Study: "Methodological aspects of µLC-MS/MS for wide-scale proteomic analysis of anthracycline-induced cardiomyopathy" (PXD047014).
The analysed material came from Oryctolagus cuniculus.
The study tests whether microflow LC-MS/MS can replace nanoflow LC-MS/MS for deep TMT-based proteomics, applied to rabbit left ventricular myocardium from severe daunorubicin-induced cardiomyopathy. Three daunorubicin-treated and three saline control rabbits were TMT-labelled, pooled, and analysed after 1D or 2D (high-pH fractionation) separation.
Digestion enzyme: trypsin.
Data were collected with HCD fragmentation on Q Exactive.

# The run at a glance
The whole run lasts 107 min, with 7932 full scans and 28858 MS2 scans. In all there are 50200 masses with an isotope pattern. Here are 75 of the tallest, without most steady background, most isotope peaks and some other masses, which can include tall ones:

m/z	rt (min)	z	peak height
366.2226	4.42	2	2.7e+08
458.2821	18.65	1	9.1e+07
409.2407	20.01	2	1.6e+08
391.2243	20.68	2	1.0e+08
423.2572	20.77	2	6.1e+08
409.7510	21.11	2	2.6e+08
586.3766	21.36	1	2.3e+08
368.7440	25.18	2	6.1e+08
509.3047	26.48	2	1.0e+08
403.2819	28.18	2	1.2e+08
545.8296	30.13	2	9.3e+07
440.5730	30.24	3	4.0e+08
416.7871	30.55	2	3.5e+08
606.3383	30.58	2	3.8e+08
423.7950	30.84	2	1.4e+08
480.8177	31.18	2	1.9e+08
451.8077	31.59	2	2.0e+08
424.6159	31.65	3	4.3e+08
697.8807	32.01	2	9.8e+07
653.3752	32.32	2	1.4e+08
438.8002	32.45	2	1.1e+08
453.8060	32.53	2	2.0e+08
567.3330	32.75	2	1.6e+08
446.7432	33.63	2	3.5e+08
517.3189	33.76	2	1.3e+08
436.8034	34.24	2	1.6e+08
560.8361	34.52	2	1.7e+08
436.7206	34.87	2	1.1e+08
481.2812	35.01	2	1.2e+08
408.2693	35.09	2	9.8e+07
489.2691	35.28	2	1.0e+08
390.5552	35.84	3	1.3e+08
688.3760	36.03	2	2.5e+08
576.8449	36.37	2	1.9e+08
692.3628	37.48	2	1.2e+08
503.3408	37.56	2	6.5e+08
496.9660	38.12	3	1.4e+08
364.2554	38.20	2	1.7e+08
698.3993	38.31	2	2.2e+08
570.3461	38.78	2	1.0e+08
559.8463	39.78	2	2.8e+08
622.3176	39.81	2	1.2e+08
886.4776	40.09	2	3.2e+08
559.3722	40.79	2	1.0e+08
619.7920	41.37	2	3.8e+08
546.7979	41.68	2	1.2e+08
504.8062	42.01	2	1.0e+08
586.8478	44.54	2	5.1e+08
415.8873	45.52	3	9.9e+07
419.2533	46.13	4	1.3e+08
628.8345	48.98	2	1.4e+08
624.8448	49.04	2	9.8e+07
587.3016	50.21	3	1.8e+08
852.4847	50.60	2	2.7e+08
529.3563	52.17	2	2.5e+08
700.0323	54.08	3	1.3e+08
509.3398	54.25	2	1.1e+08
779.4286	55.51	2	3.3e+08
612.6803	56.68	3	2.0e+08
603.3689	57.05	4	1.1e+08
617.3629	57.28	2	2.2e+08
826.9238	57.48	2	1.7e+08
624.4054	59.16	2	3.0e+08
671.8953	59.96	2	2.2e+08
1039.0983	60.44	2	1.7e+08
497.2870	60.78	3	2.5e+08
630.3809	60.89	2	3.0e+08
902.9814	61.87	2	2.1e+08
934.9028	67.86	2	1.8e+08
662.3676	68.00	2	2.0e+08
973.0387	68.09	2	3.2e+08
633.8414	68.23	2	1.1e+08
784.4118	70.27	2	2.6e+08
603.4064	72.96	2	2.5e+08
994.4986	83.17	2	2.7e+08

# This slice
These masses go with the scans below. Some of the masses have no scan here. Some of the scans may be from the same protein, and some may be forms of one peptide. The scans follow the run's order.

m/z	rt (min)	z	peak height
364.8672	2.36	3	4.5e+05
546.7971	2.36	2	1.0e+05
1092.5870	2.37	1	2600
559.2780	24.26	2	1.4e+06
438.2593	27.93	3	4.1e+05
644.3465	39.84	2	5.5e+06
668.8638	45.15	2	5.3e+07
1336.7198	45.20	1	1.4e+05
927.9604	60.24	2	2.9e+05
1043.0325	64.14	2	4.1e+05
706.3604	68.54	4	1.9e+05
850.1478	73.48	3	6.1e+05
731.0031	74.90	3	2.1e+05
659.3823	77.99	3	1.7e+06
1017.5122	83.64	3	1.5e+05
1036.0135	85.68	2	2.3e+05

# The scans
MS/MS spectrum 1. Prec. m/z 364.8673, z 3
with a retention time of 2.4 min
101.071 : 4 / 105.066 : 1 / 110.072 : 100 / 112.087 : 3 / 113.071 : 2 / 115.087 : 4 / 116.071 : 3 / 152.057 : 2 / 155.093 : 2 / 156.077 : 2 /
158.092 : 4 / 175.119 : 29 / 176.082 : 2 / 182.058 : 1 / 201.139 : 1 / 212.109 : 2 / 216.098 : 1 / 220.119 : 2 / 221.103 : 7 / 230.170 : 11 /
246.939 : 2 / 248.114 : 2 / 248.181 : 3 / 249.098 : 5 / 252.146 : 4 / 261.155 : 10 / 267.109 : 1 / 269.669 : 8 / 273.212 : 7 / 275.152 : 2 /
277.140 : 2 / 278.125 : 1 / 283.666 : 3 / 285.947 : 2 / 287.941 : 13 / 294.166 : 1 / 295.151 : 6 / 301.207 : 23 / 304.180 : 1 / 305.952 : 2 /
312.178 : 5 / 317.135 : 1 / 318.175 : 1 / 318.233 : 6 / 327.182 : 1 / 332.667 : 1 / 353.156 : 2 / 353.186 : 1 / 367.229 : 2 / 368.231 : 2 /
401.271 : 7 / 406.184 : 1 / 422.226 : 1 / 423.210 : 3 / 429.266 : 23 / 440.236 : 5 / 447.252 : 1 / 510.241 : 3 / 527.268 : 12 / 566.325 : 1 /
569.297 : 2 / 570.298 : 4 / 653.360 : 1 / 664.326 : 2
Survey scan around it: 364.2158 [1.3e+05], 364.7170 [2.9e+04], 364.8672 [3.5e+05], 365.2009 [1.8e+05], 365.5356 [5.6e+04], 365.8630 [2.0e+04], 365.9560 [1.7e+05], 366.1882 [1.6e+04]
Assigned peaks: 175.119 y1 +R, 312.178 y2 +H, 440.236 y3 +Q, 527.268 y4 +S, 664.326 y5 +H, 332.667 y5++, 301.207 b1 +[+229.1629]-A, 429.266 b2 +Q, 566.325 b3 +H, 283.666 b3++, 653.360 b4 +S, 327.182 b4++, 158.092 y1-NH3, 294.166 y2-H2O, 295.151 y2-NH3, 422.226 y3-H2O, 423.210 y3-NH3, 212.109 y3-NH3++, 510.241 y4-NH3, 275.152 b3-NH3++, 318.175 b4-H2O++, 273.212 a1, 401.271 a2, 216.098 int SQ, 353.156 int QHS, 101.071 imm. Q, 110.072 imm. H, 112.087 imm. R-NH3, 230.170 intact tag
Best match: [+229.1629]-AQHSQHR
Confidence: 99%
Other possibilities: none
From: Glutamate dehydrogenase 1, mitochondrial (GLUD1, A0A5F9D173)

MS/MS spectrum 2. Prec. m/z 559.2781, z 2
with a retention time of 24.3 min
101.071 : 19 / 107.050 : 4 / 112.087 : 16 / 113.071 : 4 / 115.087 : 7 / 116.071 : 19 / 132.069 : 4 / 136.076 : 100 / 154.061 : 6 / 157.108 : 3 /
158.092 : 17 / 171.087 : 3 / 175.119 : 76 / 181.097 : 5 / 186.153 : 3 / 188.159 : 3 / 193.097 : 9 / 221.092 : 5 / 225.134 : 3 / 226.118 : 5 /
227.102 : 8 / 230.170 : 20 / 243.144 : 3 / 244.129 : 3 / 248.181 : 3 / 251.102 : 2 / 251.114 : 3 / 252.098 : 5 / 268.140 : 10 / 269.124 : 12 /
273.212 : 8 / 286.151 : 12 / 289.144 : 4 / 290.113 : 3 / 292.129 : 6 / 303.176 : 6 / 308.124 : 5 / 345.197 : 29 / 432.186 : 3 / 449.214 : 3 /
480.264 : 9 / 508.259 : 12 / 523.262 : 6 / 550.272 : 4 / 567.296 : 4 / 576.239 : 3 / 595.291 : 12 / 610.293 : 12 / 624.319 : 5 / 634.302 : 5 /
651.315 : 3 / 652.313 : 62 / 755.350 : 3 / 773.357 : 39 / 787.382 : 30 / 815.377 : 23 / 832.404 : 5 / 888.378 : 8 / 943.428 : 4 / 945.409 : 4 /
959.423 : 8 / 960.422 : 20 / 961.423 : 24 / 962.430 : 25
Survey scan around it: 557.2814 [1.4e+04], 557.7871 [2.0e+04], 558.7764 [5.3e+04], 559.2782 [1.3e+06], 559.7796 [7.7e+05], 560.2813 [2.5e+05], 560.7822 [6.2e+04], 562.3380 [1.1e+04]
Assigned peaks: 175.119 y1 +R, 303.176 y2 +Q, 523.262 y4 +GY, 610.293 y5 +S, 773.357 y6 +Y, 345.197 b1 +[+229.1629]-D, 508.259 b2 +Y, 595.291 b3 +S, 652.313 b4 +G, 815.377 b5 +Y, 943.428 b6 +Q, 157.108 y1-H2O, 158.092 y1-NH3, 286.151 y2-NH3, 449.214 y3-NH3, 755.350 y6-H2O, 634.302 b4-H2O, 480.264 a2, 567.296 a3, 624.319 a4, 787.382 a5, 550.272 prec-H2O++, 193.097 int GY-CO, 221.092 int GY, 251.102 int YS, 290.113 int YSG-H2O, 292.129 int YQ, 308.124 int YSG, 101.071 imm. Q, 112.087 imm. R-NH3, 136.076 imm. Y, 230.170 intact tag
Best match: [+229.1629]-DYSGYQR
Confidence: 99%
Other possibilities: none
From: Cell cycle associated protein 1 (CAPRIN1, G1U636)

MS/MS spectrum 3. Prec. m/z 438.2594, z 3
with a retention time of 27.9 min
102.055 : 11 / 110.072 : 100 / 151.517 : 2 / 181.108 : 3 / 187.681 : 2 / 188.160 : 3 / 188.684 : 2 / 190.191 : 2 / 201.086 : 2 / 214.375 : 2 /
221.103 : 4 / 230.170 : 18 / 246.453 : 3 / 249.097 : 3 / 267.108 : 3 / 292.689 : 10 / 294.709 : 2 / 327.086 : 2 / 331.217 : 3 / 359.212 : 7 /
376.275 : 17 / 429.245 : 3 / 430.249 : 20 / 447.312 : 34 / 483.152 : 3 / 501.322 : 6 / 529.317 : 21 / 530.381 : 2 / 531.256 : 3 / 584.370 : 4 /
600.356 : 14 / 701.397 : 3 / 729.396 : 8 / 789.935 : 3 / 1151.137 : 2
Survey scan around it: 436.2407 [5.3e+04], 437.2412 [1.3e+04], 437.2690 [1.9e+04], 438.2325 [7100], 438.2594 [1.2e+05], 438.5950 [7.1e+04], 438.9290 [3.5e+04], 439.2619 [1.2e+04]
Assigned peaks: 376.275 y1 +K[+229.1629], 447.312 y2 +A, 584.370 y3 +H, 292.689 y3++, 359.212 b1 +[+229.1629]-E, 430.249 b2 +A, 529.317 b3 +V, 600.356 b4 +A, 729.396 b5 +E, 331.217 a1, 501.322 a3, 701.397 a5, 201.086 int AE, 249.097 int EH-H2O, 267.108 int EH, 102.055 imm. E, 110.072 imm. H, 230.170 intact tag
Best match: [+229.1629]-EAVAEHAK[+229.1629]
Confidence: 99%
Other possibilities: none
From: Prolyl endopeptidase (PREPL, G1SP01)

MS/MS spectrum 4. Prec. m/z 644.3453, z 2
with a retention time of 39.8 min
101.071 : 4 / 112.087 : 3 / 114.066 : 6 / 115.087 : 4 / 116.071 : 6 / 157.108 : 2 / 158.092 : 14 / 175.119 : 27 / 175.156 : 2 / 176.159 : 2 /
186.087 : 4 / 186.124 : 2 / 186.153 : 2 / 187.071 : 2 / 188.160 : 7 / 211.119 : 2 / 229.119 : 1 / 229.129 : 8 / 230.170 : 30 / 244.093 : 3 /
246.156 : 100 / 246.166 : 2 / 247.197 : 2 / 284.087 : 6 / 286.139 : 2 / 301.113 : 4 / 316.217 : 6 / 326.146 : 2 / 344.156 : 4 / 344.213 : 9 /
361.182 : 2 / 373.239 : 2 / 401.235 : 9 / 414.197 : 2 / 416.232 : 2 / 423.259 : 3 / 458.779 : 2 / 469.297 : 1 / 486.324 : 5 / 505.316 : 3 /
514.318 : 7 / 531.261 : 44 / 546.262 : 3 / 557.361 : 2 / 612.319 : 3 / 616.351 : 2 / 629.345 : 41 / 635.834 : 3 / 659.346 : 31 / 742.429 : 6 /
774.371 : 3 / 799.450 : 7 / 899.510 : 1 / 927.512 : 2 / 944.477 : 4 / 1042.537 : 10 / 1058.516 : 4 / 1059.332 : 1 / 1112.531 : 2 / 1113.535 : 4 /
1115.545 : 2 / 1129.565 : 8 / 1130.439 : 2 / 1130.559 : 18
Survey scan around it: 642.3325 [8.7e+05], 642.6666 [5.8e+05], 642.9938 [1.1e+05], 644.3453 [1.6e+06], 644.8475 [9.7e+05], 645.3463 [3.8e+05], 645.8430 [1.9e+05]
Assigned peaks: 175.119 y1 +R, 246.156 y2 +A, 361.182 y3 +D, 546.262 y5 +GQ, 659.346 y6 +L, 774.371 y7 +D, 944.477 y9 +GL, 344.213 b1 +[+229.1629]-N, 401.235 b2 +G, 514.318 b3 +L, 629.345 b4 +D, 742.429 b5 +L, 799.450 b6 +G, 927.512 b7 +Q, 1042.537 b8 +D, 157.108 y1-H2O, 158.092 y1-NH3, 229.129 y2-NH3, 344.156 y3-NH3, 612.319 b4-NH3, 316.217 a1, 373.239 a2, 486.324 a3, 899.510 a7, 635.834 prec-NH3++, 186.087 int GQ, 187.071 int DA, 229.119 int LD, 244.093 int QD, 286.139 int GLD, 301.113 int GQD, 414.197 int DLGQ, 101.071 imm. Q, 112.087 imm. R-NH3, 230.170 intact tag
Best match: [+229.1629]-NGLDLGQDAR
Confidence: 99%
Other possibilities: none
From: Myosin-binding protein C, cardiac-type (MYBPC3, A0A5F9C885)

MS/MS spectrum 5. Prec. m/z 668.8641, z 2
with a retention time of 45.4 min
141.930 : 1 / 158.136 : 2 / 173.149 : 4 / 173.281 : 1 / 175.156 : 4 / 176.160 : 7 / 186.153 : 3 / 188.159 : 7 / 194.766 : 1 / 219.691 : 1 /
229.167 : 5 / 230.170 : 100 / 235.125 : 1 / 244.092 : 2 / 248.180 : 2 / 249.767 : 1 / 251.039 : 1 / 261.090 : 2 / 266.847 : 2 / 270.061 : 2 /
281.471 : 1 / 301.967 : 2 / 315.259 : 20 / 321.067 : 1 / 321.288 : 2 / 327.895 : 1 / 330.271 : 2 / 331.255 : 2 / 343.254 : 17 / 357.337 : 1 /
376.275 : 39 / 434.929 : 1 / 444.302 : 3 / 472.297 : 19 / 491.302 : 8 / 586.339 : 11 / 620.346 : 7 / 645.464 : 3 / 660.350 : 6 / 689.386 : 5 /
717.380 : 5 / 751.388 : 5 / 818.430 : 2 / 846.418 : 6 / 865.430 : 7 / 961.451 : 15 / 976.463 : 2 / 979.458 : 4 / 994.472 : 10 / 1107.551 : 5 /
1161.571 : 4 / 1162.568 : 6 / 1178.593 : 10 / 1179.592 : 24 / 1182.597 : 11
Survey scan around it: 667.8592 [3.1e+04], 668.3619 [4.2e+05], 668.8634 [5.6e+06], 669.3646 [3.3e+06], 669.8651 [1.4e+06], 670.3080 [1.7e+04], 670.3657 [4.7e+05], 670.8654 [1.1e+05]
Assigned peaks: 376.275 y1 +K[+229.1629], 491.302 y2 +D, 620.346 y3 +E, 751.388 y4 +M, 865.430 y5 +N, 994.472 y6 +E, 343.254 b1 +[+229.1629]-I, 472.297 b2 +E, 586.339 b3 +N, 717.380 b4 +M, 846.418 b5 +E, 961.451 b6 +D, 976.463 y6-H2O, 315.259 a1, 444.302 a2, 689.386 a4, 818.430 a5, 660.350 prec-NH3++, 244.092 int EN, 261.090 int ME, 230.170 intact tag
Best match: [+229.1629]-IENMEDK[+229.1629]
Confidence: 99%
Other possibilities: none
From: Myosin-binding protein C, cardiac-type (MYBPC3, A0A5F9C885)

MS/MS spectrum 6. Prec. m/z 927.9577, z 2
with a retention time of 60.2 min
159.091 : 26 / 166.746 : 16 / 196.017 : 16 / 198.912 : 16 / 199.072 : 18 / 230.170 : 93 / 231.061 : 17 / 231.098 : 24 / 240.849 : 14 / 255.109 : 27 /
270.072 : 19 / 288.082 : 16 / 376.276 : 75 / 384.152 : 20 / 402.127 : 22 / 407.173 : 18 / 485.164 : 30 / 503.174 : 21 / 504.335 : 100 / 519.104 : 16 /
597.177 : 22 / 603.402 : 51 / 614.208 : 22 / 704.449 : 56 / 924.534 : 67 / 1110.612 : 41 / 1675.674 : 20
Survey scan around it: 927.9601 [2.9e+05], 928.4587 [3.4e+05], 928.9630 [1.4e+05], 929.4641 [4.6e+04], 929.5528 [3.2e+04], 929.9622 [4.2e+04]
Assigned peaks: 376.276 y1 +K[+229.1629], 504.335 y2 +Q, 603.402 y3 +V, 704.449 y4 +T, 924.534 y6 +GY, 1110.612 y7 +W, 231.061 b2 +DD, 288.082 b3 +G, 402.127 b4 +N, 503.174 b5 +T, 270.072 b3-H2O, 485.164 b5-H2O, 614.208 b6-H2O, 231.098 int TE, 407.173 int WGY, 159.091 imm. W, 230.170 intact tag
Best match: DDGNTEIWGYTVQK[+229.1629]
Confidence: 99%
Other possibilities: none
From: Myosin-binding protein C, cardiac-type (MYBPC3, A0A5F9C885)

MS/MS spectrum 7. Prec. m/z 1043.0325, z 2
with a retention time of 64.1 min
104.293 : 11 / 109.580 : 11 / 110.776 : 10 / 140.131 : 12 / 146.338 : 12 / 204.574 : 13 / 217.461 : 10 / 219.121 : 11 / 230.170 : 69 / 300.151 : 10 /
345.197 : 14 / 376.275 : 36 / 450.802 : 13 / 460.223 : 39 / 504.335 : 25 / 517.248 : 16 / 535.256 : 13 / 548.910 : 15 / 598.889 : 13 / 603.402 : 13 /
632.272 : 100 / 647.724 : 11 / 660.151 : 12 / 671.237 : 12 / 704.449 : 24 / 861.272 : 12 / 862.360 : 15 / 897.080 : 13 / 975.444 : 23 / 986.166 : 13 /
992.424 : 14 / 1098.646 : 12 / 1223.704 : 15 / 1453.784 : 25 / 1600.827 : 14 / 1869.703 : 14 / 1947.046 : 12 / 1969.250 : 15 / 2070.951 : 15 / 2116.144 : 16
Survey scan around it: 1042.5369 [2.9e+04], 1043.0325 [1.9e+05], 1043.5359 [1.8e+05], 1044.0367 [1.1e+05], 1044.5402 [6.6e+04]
Relative to scan 6, the neutral mass is about 230.15 Da heavier. Recurring here: that scan's y1, y2, y3 and y4. Shifted by that mass: that scan's b4 to 632.272.
Assigned peaks: 376.275 y1 +K[+229.1629], 504.335 y2 +Q, 603.402 y3 +V, 704.449 y4 +T, 1223.704 y8, 1453.784 y10 +TE, 345.197 b1 +[+229.1629]-D, 460.223 b2 +D, 517.248 b3 +G, 632.272 b4 +N[+0.9840], 862.360 b6 +TE, 975.444 b7 +I, 230.170 intact tag
Best match: [+229.1629]-DDGN[+0.9840]TEIWGYTVQK[+229.1629]
Confidence: 99%
Other possibilities: none
From: Myosin-binding protein C, cardiac-type (MYBPC3, A0A5F9C885)

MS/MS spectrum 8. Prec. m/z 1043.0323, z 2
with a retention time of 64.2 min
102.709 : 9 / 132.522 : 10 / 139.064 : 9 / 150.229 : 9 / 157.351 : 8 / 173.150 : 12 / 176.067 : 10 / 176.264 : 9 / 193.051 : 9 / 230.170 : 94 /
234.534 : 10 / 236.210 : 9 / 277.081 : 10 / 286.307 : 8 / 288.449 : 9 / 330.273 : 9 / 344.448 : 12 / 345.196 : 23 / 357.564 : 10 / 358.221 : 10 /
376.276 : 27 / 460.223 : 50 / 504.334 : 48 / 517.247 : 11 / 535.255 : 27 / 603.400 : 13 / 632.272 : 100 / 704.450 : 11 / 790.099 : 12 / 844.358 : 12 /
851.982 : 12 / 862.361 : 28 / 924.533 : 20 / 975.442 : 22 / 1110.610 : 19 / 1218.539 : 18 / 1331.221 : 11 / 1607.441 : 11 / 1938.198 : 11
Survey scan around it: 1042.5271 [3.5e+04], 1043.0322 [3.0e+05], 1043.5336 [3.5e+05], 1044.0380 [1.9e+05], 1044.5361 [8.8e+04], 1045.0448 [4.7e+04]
Same precursor as scan 7 and at about the same time. The peaks in common include that scan's b3, b4, b6, b7, y1, y2, y3 and y4.
Assigned peaks: 376.276 y1 +K[+229.1629], 504.334 y2 +Q, 603.400 y3 +V, 704.450 y4 +T, 924.533 y6 +GY, 1110.610 y7 +W, 345.196 b1 +[+229.1629]-D, 460.223 b2 +D, 517.247 b3 +G, 632.272 b4 +N[+0.9840], 862.361 b6 +TE, 975.442 b7 +I, 1218.539 b9 +WG, 844.358 b6-H2O, 230.170 intact tag
Best match: [+229.1629]-DDGN[+0.9840]TEIWGYTVQK[+229.1629]
Confidence: 99%
Other possibilities: none
From: Myosin-binding protein C, cardiac-type (MYBPC3, A0A5F9C885)

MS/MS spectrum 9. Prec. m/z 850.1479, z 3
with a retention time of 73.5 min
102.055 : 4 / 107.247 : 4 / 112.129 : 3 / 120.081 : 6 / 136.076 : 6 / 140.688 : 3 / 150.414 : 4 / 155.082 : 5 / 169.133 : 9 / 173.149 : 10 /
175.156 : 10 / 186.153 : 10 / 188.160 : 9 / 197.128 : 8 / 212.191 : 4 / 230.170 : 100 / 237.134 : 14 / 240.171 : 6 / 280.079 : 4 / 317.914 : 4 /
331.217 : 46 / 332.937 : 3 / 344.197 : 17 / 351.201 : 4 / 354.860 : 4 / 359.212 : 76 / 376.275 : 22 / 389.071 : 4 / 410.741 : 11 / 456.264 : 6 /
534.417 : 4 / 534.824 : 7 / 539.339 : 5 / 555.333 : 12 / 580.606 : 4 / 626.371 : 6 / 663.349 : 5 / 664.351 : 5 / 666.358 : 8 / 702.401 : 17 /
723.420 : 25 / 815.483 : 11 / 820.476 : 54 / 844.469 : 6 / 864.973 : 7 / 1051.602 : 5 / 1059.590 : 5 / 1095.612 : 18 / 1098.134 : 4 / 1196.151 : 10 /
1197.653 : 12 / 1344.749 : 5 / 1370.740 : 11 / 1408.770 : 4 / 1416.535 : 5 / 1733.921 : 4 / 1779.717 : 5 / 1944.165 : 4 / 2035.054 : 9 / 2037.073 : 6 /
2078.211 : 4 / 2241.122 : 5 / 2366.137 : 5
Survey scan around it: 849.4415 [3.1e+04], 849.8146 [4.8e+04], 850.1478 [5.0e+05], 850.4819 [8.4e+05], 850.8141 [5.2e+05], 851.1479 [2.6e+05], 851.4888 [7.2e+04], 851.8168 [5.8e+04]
Assigned peaks: 376.275 y1 +K[+229.1629], 539.339 y2 +Y, 626.371 y3 +S, 723.420 y4 +P, 820.476 y5 +P, 410.741 y5++, 1095.612 y17++, 359.212 b1 +[+229.1629]-E, 456.264 b2 +P, 555.333 b3 +V, 702.401 b4 +F, 815.483 b5 +I, 534.824 b7++ +PR, 864.973 b13++, 331.217 a1, 844.469 prec-NH3+++, 155.082 int PG, 169.133 int PV-CO, 197.128 int PV, 344.197 int PVF, 102.055 imm. E, 120.081 imm. F, 136.076 imm. Y, 230.170 intact tag
Best match: [+229.1629]-EPVFIPRPGITYEPPSYK[+229.1629]
Confidence: 99%
Other possibilities: none
From: Myosin-binding protein C, cardiac-type (MYBPC3, A0A5F9C885)

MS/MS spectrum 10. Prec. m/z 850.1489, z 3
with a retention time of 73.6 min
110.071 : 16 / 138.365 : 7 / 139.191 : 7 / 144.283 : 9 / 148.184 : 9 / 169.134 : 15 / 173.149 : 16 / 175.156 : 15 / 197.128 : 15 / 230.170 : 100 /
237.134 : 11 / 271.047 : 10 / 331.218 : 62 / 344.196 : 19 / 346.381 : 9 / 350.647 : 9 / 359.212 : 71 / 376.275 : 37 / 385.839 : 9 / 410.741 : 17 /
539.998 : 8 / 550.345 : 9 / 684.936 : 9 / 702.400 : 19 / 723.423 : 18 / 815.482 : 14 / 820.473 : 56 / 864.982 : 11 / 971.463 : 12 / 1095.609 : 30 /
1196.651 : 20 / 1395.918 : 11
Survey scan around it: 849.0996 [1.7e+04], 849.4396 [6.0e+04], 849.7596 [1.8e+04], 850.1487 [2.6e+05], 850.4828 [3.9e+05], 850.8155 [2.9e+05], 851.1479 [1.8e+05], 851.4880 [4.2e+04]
The same precursor as scan 9 and at about the same time. Recurring here: that scan's b4, b5, b13++, y1, y4, y5, y5++ and y17++.
Assigned peaks: 376.275 y1 +K[+229.1629], 723.423 y4 +PSY, 820.473 y5 +P, 410.741 y5++, 1095.609 y17++, 359.212 b1 +[+229.1629]-E, 702.400 b4 +PVF, 815.482 b5 +I, 864.982 b13++, 331.218 a1, 169.134 int PV-CO, 197.128 int PV, 344.196 int PVF, 230.170 intact tag
Best match: [+229.1629]-EPVFIPRPGITYEPPSYK[+229.1629]
Confidence: 90%
Other possibilities: none
From: Myosin-binding protein C, cardiac-type (MYBPC3, A0A5F9C885)

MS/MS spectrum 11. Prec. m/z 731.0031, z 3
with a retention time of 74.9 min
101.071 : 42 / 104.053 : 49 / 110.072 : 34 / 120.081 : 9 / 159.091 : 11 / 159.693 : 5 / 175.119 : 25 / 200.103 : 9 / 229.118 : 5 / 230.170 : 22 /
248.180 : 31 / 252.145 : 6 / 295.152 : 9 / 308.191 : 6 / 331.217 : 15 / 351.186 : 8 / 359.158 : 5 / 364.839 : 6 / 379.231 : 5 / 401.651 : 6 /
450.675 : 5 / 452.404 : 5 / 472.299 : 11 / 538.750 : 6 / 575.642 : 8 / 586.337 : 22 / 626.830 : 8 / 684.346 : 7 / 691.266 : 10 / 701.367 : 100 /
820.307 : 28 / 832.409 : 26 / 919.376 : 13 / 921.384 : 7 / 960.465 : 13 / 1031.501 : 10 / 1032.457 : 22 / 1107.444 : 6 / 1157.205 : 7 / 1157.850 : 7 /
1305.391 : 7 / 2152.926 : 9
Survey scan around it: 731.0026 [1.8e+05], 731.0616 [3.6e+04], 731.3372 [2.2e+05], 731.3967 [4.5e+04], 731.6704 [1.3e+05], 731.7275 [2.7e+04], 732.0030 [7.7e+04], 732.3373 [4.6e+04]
Assigned peaks: 175.119 y1 +R, 691.266 y5, 820.307 y6 +E, 919.376 y7 +V, 1032.457 y8 +L, 472.299 b2 +[+229.1629]-EL, 586.337 b3 +N, 701.367 b4 +D, 832.409 b5 +M, 960.465 b6 +Q, 1031.501 b7 +A, 295.152 y2-NH3, 401.651 y6-H2O++, 684.346 b4-NH3, 331.217 a1, 200.103 int QA, 229.118 int VE, 101.071 imm. Q, 104.053 imm. M, 110.072 imm. H, 230.170 intact tag
Best match: [+229.1629]-ELNDMQAQLVEEC[+45.9877]THR
Confidence: 90%
Other possibilities: none
From: Rho-associated protein kinase 1 (ROCK1, O77819)

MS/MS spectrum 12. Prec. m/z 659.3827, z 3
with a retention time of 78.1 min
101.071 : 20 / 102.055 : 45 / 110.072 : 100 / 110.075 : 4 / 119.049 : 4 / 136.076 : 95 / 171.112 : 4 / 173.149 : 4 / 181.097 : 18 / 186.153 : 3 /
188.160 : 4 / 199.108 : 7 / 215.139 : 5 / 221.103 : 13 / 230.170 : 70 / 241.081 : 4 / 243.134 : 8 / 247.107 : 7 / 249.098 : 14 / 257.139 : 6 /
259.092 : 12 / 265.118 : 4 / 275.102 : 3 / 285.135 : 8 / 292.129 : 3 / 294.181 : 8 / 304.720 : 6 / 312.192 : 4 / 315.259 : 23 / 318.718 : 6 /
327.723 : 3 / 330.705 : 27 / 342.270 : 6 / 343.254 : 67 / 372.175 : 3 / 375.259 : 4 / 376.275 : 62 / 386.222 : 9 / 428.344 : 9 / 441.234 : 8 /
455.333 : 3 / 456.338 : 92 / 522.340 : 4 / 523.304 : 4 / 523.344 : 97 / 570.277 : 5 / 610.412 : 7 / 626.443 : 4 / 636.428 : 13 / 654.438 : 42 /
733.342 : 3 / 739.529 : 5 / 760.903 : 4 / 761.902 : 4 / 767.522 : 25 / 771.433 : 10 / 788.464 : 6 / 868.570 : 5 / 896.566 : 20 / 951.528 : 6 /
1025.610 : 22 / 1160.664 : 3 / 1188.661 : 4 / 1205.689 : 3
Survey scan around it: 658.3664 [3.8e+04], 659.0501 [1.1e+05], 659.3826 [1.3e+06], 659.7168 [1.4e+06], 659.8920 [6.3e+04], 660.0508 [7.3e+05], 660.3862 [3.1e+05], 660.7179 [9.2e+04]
Assigned peaks: 376.275 y1 +K[+229.1629], 523.344 y2 +F, 330.705 y3++ +H, 788.464 y4 +Q, 951.528 y5 +Y, 760.903 y10++, 343.254 b1 +[+229.1629]-I, 456.338 b2 +I, 654.438 b4 +PT, 767.522 b5 +L, 896.566 b6 +E, 1025.610 b7 +E, 1188.661 b8 +Y, 771.433 y4-NH3, 386.222 y4-NH3++, 636.428 b4-H2O, 315.259 a1, 428.344 a2, 626.443 a4, 739.529 a5, 868.570 a6, 171.112 int PT-CO, 181.097 int PT-H2O, 199.108 int PT, 215.139 int TL, 241.081 int EE-H2O, 243.134 int LE, 257.139 int HF-CO, 259.092 int EE, 285.135 int HF, 292.129 int YQ, 294.181 int IPT-H2O, 312.192 int IPT, 372.175 int LEE, 441.234 int PTLE, 570.277 int PTLEE, 733.342 int PTLEEY, 101.071 imm. Q, 102.055 imm. E, 110.072 imm. H, 136.076 imm. Y, 230.170 intact tag
Best match: [+229.1629]-IIPTLEEYQHFK[+229.1629]
Confidence: 99%
Other possibilities: none
From: Heterogeneous nuclear ribonucleoprotein K (HNRNPK, A0A5F9C3B5)

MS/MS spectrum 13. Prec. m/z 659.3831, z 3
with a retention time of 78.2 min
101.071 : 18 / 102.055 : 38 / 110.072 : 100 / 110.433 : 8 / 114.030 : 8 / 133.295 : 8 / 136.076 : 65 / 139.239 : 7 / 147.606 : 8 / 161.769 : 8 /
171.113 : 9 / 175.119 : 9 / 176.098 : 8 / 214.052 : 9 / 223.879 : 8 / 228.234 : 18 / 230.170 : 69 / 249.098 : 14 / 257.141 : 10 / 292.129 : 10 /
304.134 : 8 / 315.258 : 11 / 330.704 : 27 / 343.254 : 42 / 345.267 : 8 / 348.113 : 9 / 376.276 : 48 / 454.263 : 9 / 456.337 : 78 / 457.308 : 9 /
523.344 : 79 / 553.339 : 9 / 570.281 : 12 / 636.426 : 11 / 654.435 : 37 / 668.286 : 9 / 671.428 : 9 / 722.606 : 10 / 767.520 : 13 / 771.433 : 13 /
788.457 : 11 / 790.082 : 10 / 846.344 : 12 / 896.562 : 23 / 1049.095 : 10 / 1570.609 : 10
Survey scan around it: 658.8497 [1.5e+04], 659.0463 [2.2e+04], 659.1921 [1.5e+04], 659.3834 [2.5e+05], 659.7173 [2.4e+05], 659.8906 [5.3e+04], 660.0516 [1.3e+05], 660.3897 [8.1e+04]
The same precursor as scan 12 and at about the same time. The peaks in common include that scan's b2, b4, b5, b6, y1, y2, y3++ and y4.
Assigned peaks: 376.276 y1 +K[+229.1629], 523.344 y2 +F, 330.704 y3++ +H, 788.457 y4 +Q, 343.254 b1 +[+229.1629]-I, 456.337 b2 +I, 654.435 b4 +PT, 767.520 b5 +L, 896.562 b6 +E, 771.433 y4-NH3, 636.426 b4-H2O, 315.258 a1, 292.129 int YQ, 101.071 imm. Q, 102.055 imm. E, 110.072 imm. H, 136.076 imm. Y, 230.170 intact tag
Best match: [+229.1629]-IIPTLEEYQHFK[+229.1629]
Confidence: 99%
Other possibilities: none
From: Heterogeneous nuclear ribonucleoprotein K (HNRNPK, A0A5F9C3B5)

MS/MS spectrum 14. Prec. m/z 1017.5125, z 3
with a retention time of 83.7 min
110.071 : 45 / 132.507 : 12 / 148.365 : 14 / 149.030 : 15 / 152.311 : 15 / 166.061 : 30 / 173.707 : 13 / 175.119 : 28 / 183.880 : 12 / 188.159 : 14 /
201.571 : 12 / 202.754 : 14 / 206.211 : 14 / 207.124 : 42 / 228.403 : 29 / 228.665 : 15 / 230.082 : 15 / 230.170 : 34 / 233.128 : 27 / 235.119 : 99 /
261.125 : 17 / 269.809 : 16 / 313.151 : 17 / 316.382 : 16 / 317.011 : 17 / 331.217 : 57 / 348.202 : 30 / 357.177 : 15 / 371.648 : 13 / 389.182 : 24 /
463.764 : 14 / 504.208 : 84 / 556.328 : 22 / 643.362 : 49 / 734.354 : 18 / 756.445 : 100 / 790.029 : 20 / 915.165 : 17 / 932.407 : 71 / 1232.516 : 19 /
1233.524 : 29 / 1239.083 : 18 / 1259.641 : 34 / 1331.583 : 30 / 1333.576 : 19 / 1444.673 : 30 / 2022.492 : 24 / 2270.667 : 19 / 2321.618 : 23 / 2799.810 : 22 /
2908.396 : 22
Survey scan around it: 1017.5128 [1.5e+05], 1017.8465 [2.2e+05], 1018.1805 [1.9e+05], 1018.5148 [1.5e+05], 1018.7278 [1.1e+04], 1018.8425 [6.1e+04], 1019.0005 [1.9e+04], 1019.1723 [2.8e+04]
Assigned peaks: 175.119 y1 +R, 932.407 y7, 1232.516 y10 +NAD, 1331.583 y11 +V, 1444.673 y12 +L, 331.217 b1 +[+229.1629]-T, 556.328 b3 +PQ, 643.362 b4 +S, 756.445 b5 +L, 1259.641 b9, 1239.083 y21-H2O++, 313.151 int PQS, 348.202 int LPH, 357.177 int QDL, 389.182 int PYQ, 504.208 int PYQD, 110.071 imm. H, 230.170 intact tag
Best match: [+229.1629]-TPQSLPYQDLPHLVNADGQYLFC[+45.9877]R
Confidence: 90%
Other possibilities: none
From: Monoglyceride lipase (A0A5F9CM44)

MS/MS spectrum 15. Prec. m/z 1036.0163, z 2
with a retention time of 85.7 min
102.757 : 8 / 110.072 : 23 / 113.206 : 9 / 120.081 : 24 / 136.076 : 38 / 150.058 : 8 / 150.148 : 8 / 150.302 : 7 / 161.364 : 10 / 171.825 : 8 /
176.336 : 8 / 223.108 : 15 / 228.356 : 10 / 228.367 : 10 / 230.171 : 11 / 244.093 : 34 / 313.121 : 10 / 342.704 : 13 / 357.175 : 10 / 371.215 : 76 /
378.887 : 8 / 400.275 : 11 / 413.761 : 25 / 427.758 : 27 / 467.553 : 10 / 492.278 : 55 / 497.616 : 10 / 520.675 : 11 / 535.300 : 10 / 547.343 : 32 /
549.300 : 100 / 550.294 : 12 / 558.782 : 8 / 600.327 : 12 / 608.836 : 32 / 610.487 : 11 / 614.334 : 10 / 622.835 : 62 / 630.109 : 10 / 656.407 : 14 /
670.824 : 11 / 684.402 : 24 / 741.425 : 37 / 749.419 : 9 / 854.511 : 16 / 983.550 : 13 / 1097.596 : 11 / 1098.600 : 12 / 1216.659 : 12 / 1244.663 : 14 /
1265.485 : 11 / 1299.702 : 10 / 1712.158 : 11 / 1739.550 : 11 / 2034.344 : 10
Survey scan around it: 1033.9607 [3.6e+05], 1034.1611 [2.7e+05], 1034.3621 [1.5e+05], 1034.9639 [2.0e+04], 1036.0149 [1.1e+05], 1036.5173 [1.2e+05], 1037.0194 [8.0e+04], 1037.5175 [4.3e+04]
Assigned peaks: 150.058 y1 +M, 313.121 y2 +Y, 400.275 b2 +[+229.1629]-GL, 547.343 b3 +F, 684.402 b4 +H, 741.425 b5 +G, 854.511 b6 +I, 983.550 b7 +E, 1097.596 b8 +N, 549.300 b8++, 1244.663 b9 +F, 622.835 b9++, 656.407 a4, 1216.659 a9, 244.093 int EN, 357.175 int IEN, 110.072 imm. H, 120.081 imm. F, 136.076 imm. Y, 230.171 intact tag, 1098.600 b8 isotope
Best match: [+229.1629]-GLFHGIENFINEASYM
Confidence: 99%
Other possibilities: none
From: Glutamate dehydrogenase 1, mitochondrial (GLUD1, A0A5F9D173)

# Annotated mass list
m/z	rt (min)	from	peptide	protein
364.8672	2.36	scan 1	[+229.1629]-AQHSQHR	GLUD1
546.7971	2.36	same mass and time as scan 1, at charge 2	[+229.1629]-AQHSQHR	GLUD1
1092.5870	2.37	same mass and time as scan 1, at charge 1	[+229.1629]-AQHSQHR	GLUD1
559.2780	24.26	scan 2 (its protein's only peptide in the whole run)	[+229.1629]-DYSGYQR	CAPRIN1 (rests on one peptide)
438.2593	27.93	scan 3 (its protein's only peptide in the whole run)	[+229.1629]-EAVAEHAK[+229.1629]	PREPL (rests on one peptide)
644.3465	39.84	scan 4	[+229.1629]-NGLDLGQDAR	MYBPC3
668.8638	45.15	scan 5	[+229.1629]-IENMEDK[+229.1629]	MYBPC3
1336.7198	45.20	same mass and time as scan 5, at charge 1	[+229.1629]-IENMEDK[+229.1629]	MYBPC3
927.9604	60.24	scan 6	DDGNTEIWGYTVQK[+229.1629]	MYBPC3
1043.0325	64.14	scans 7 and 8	[+229.1629]-DDGN[+0.9840]TEIWGYTVQK[+229.1629]	MYBPC3
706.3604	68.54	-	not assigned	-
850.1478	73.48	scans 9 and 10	[+229.1629]-EPVFIPRPGITYEPPSYK[+229.1629]	MYBPC3
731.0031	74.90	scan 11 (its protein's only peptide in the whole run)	[+229.1629]-ELNDMQAQLVEEC[+45.9877]THR	ROCK1 (rests on one peptide)
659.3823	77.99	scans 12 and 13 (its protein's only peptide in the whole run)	[+229.1629]-IIPTLEEYQHFK[+229.1629]	HNRNPK (rests on one peptide)
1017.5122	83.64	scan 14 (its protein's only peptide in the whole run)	[+229.1629]-TPQSLPYQDLPHLVNADGQYLFC[+45.9877]R	Monoglyceride lipase (A0A5F9CM44) (rests on one peptide)
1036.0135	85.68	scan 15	[+229.1629]-GLFHGIENFINEASYM	GLUD1

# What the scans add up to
- Scans 1 and 15: 2 peptides of Glutamate dehydrogenase 1, mitochondrial (GLUD1, A0A5F9D173). These scans cover residues 199-205 and 337-352 of its 620 residues.
- Scans 4, 5, 6, 7, 8, 9 and 10: 4 peptides of Myosin-binding protein C, cardiac-type (MYBPC3, A0A5F9C885). These scans cover residues 1025-1031, 1067-1080, 1132-1149 and 1193-1202 of its 1250 residues.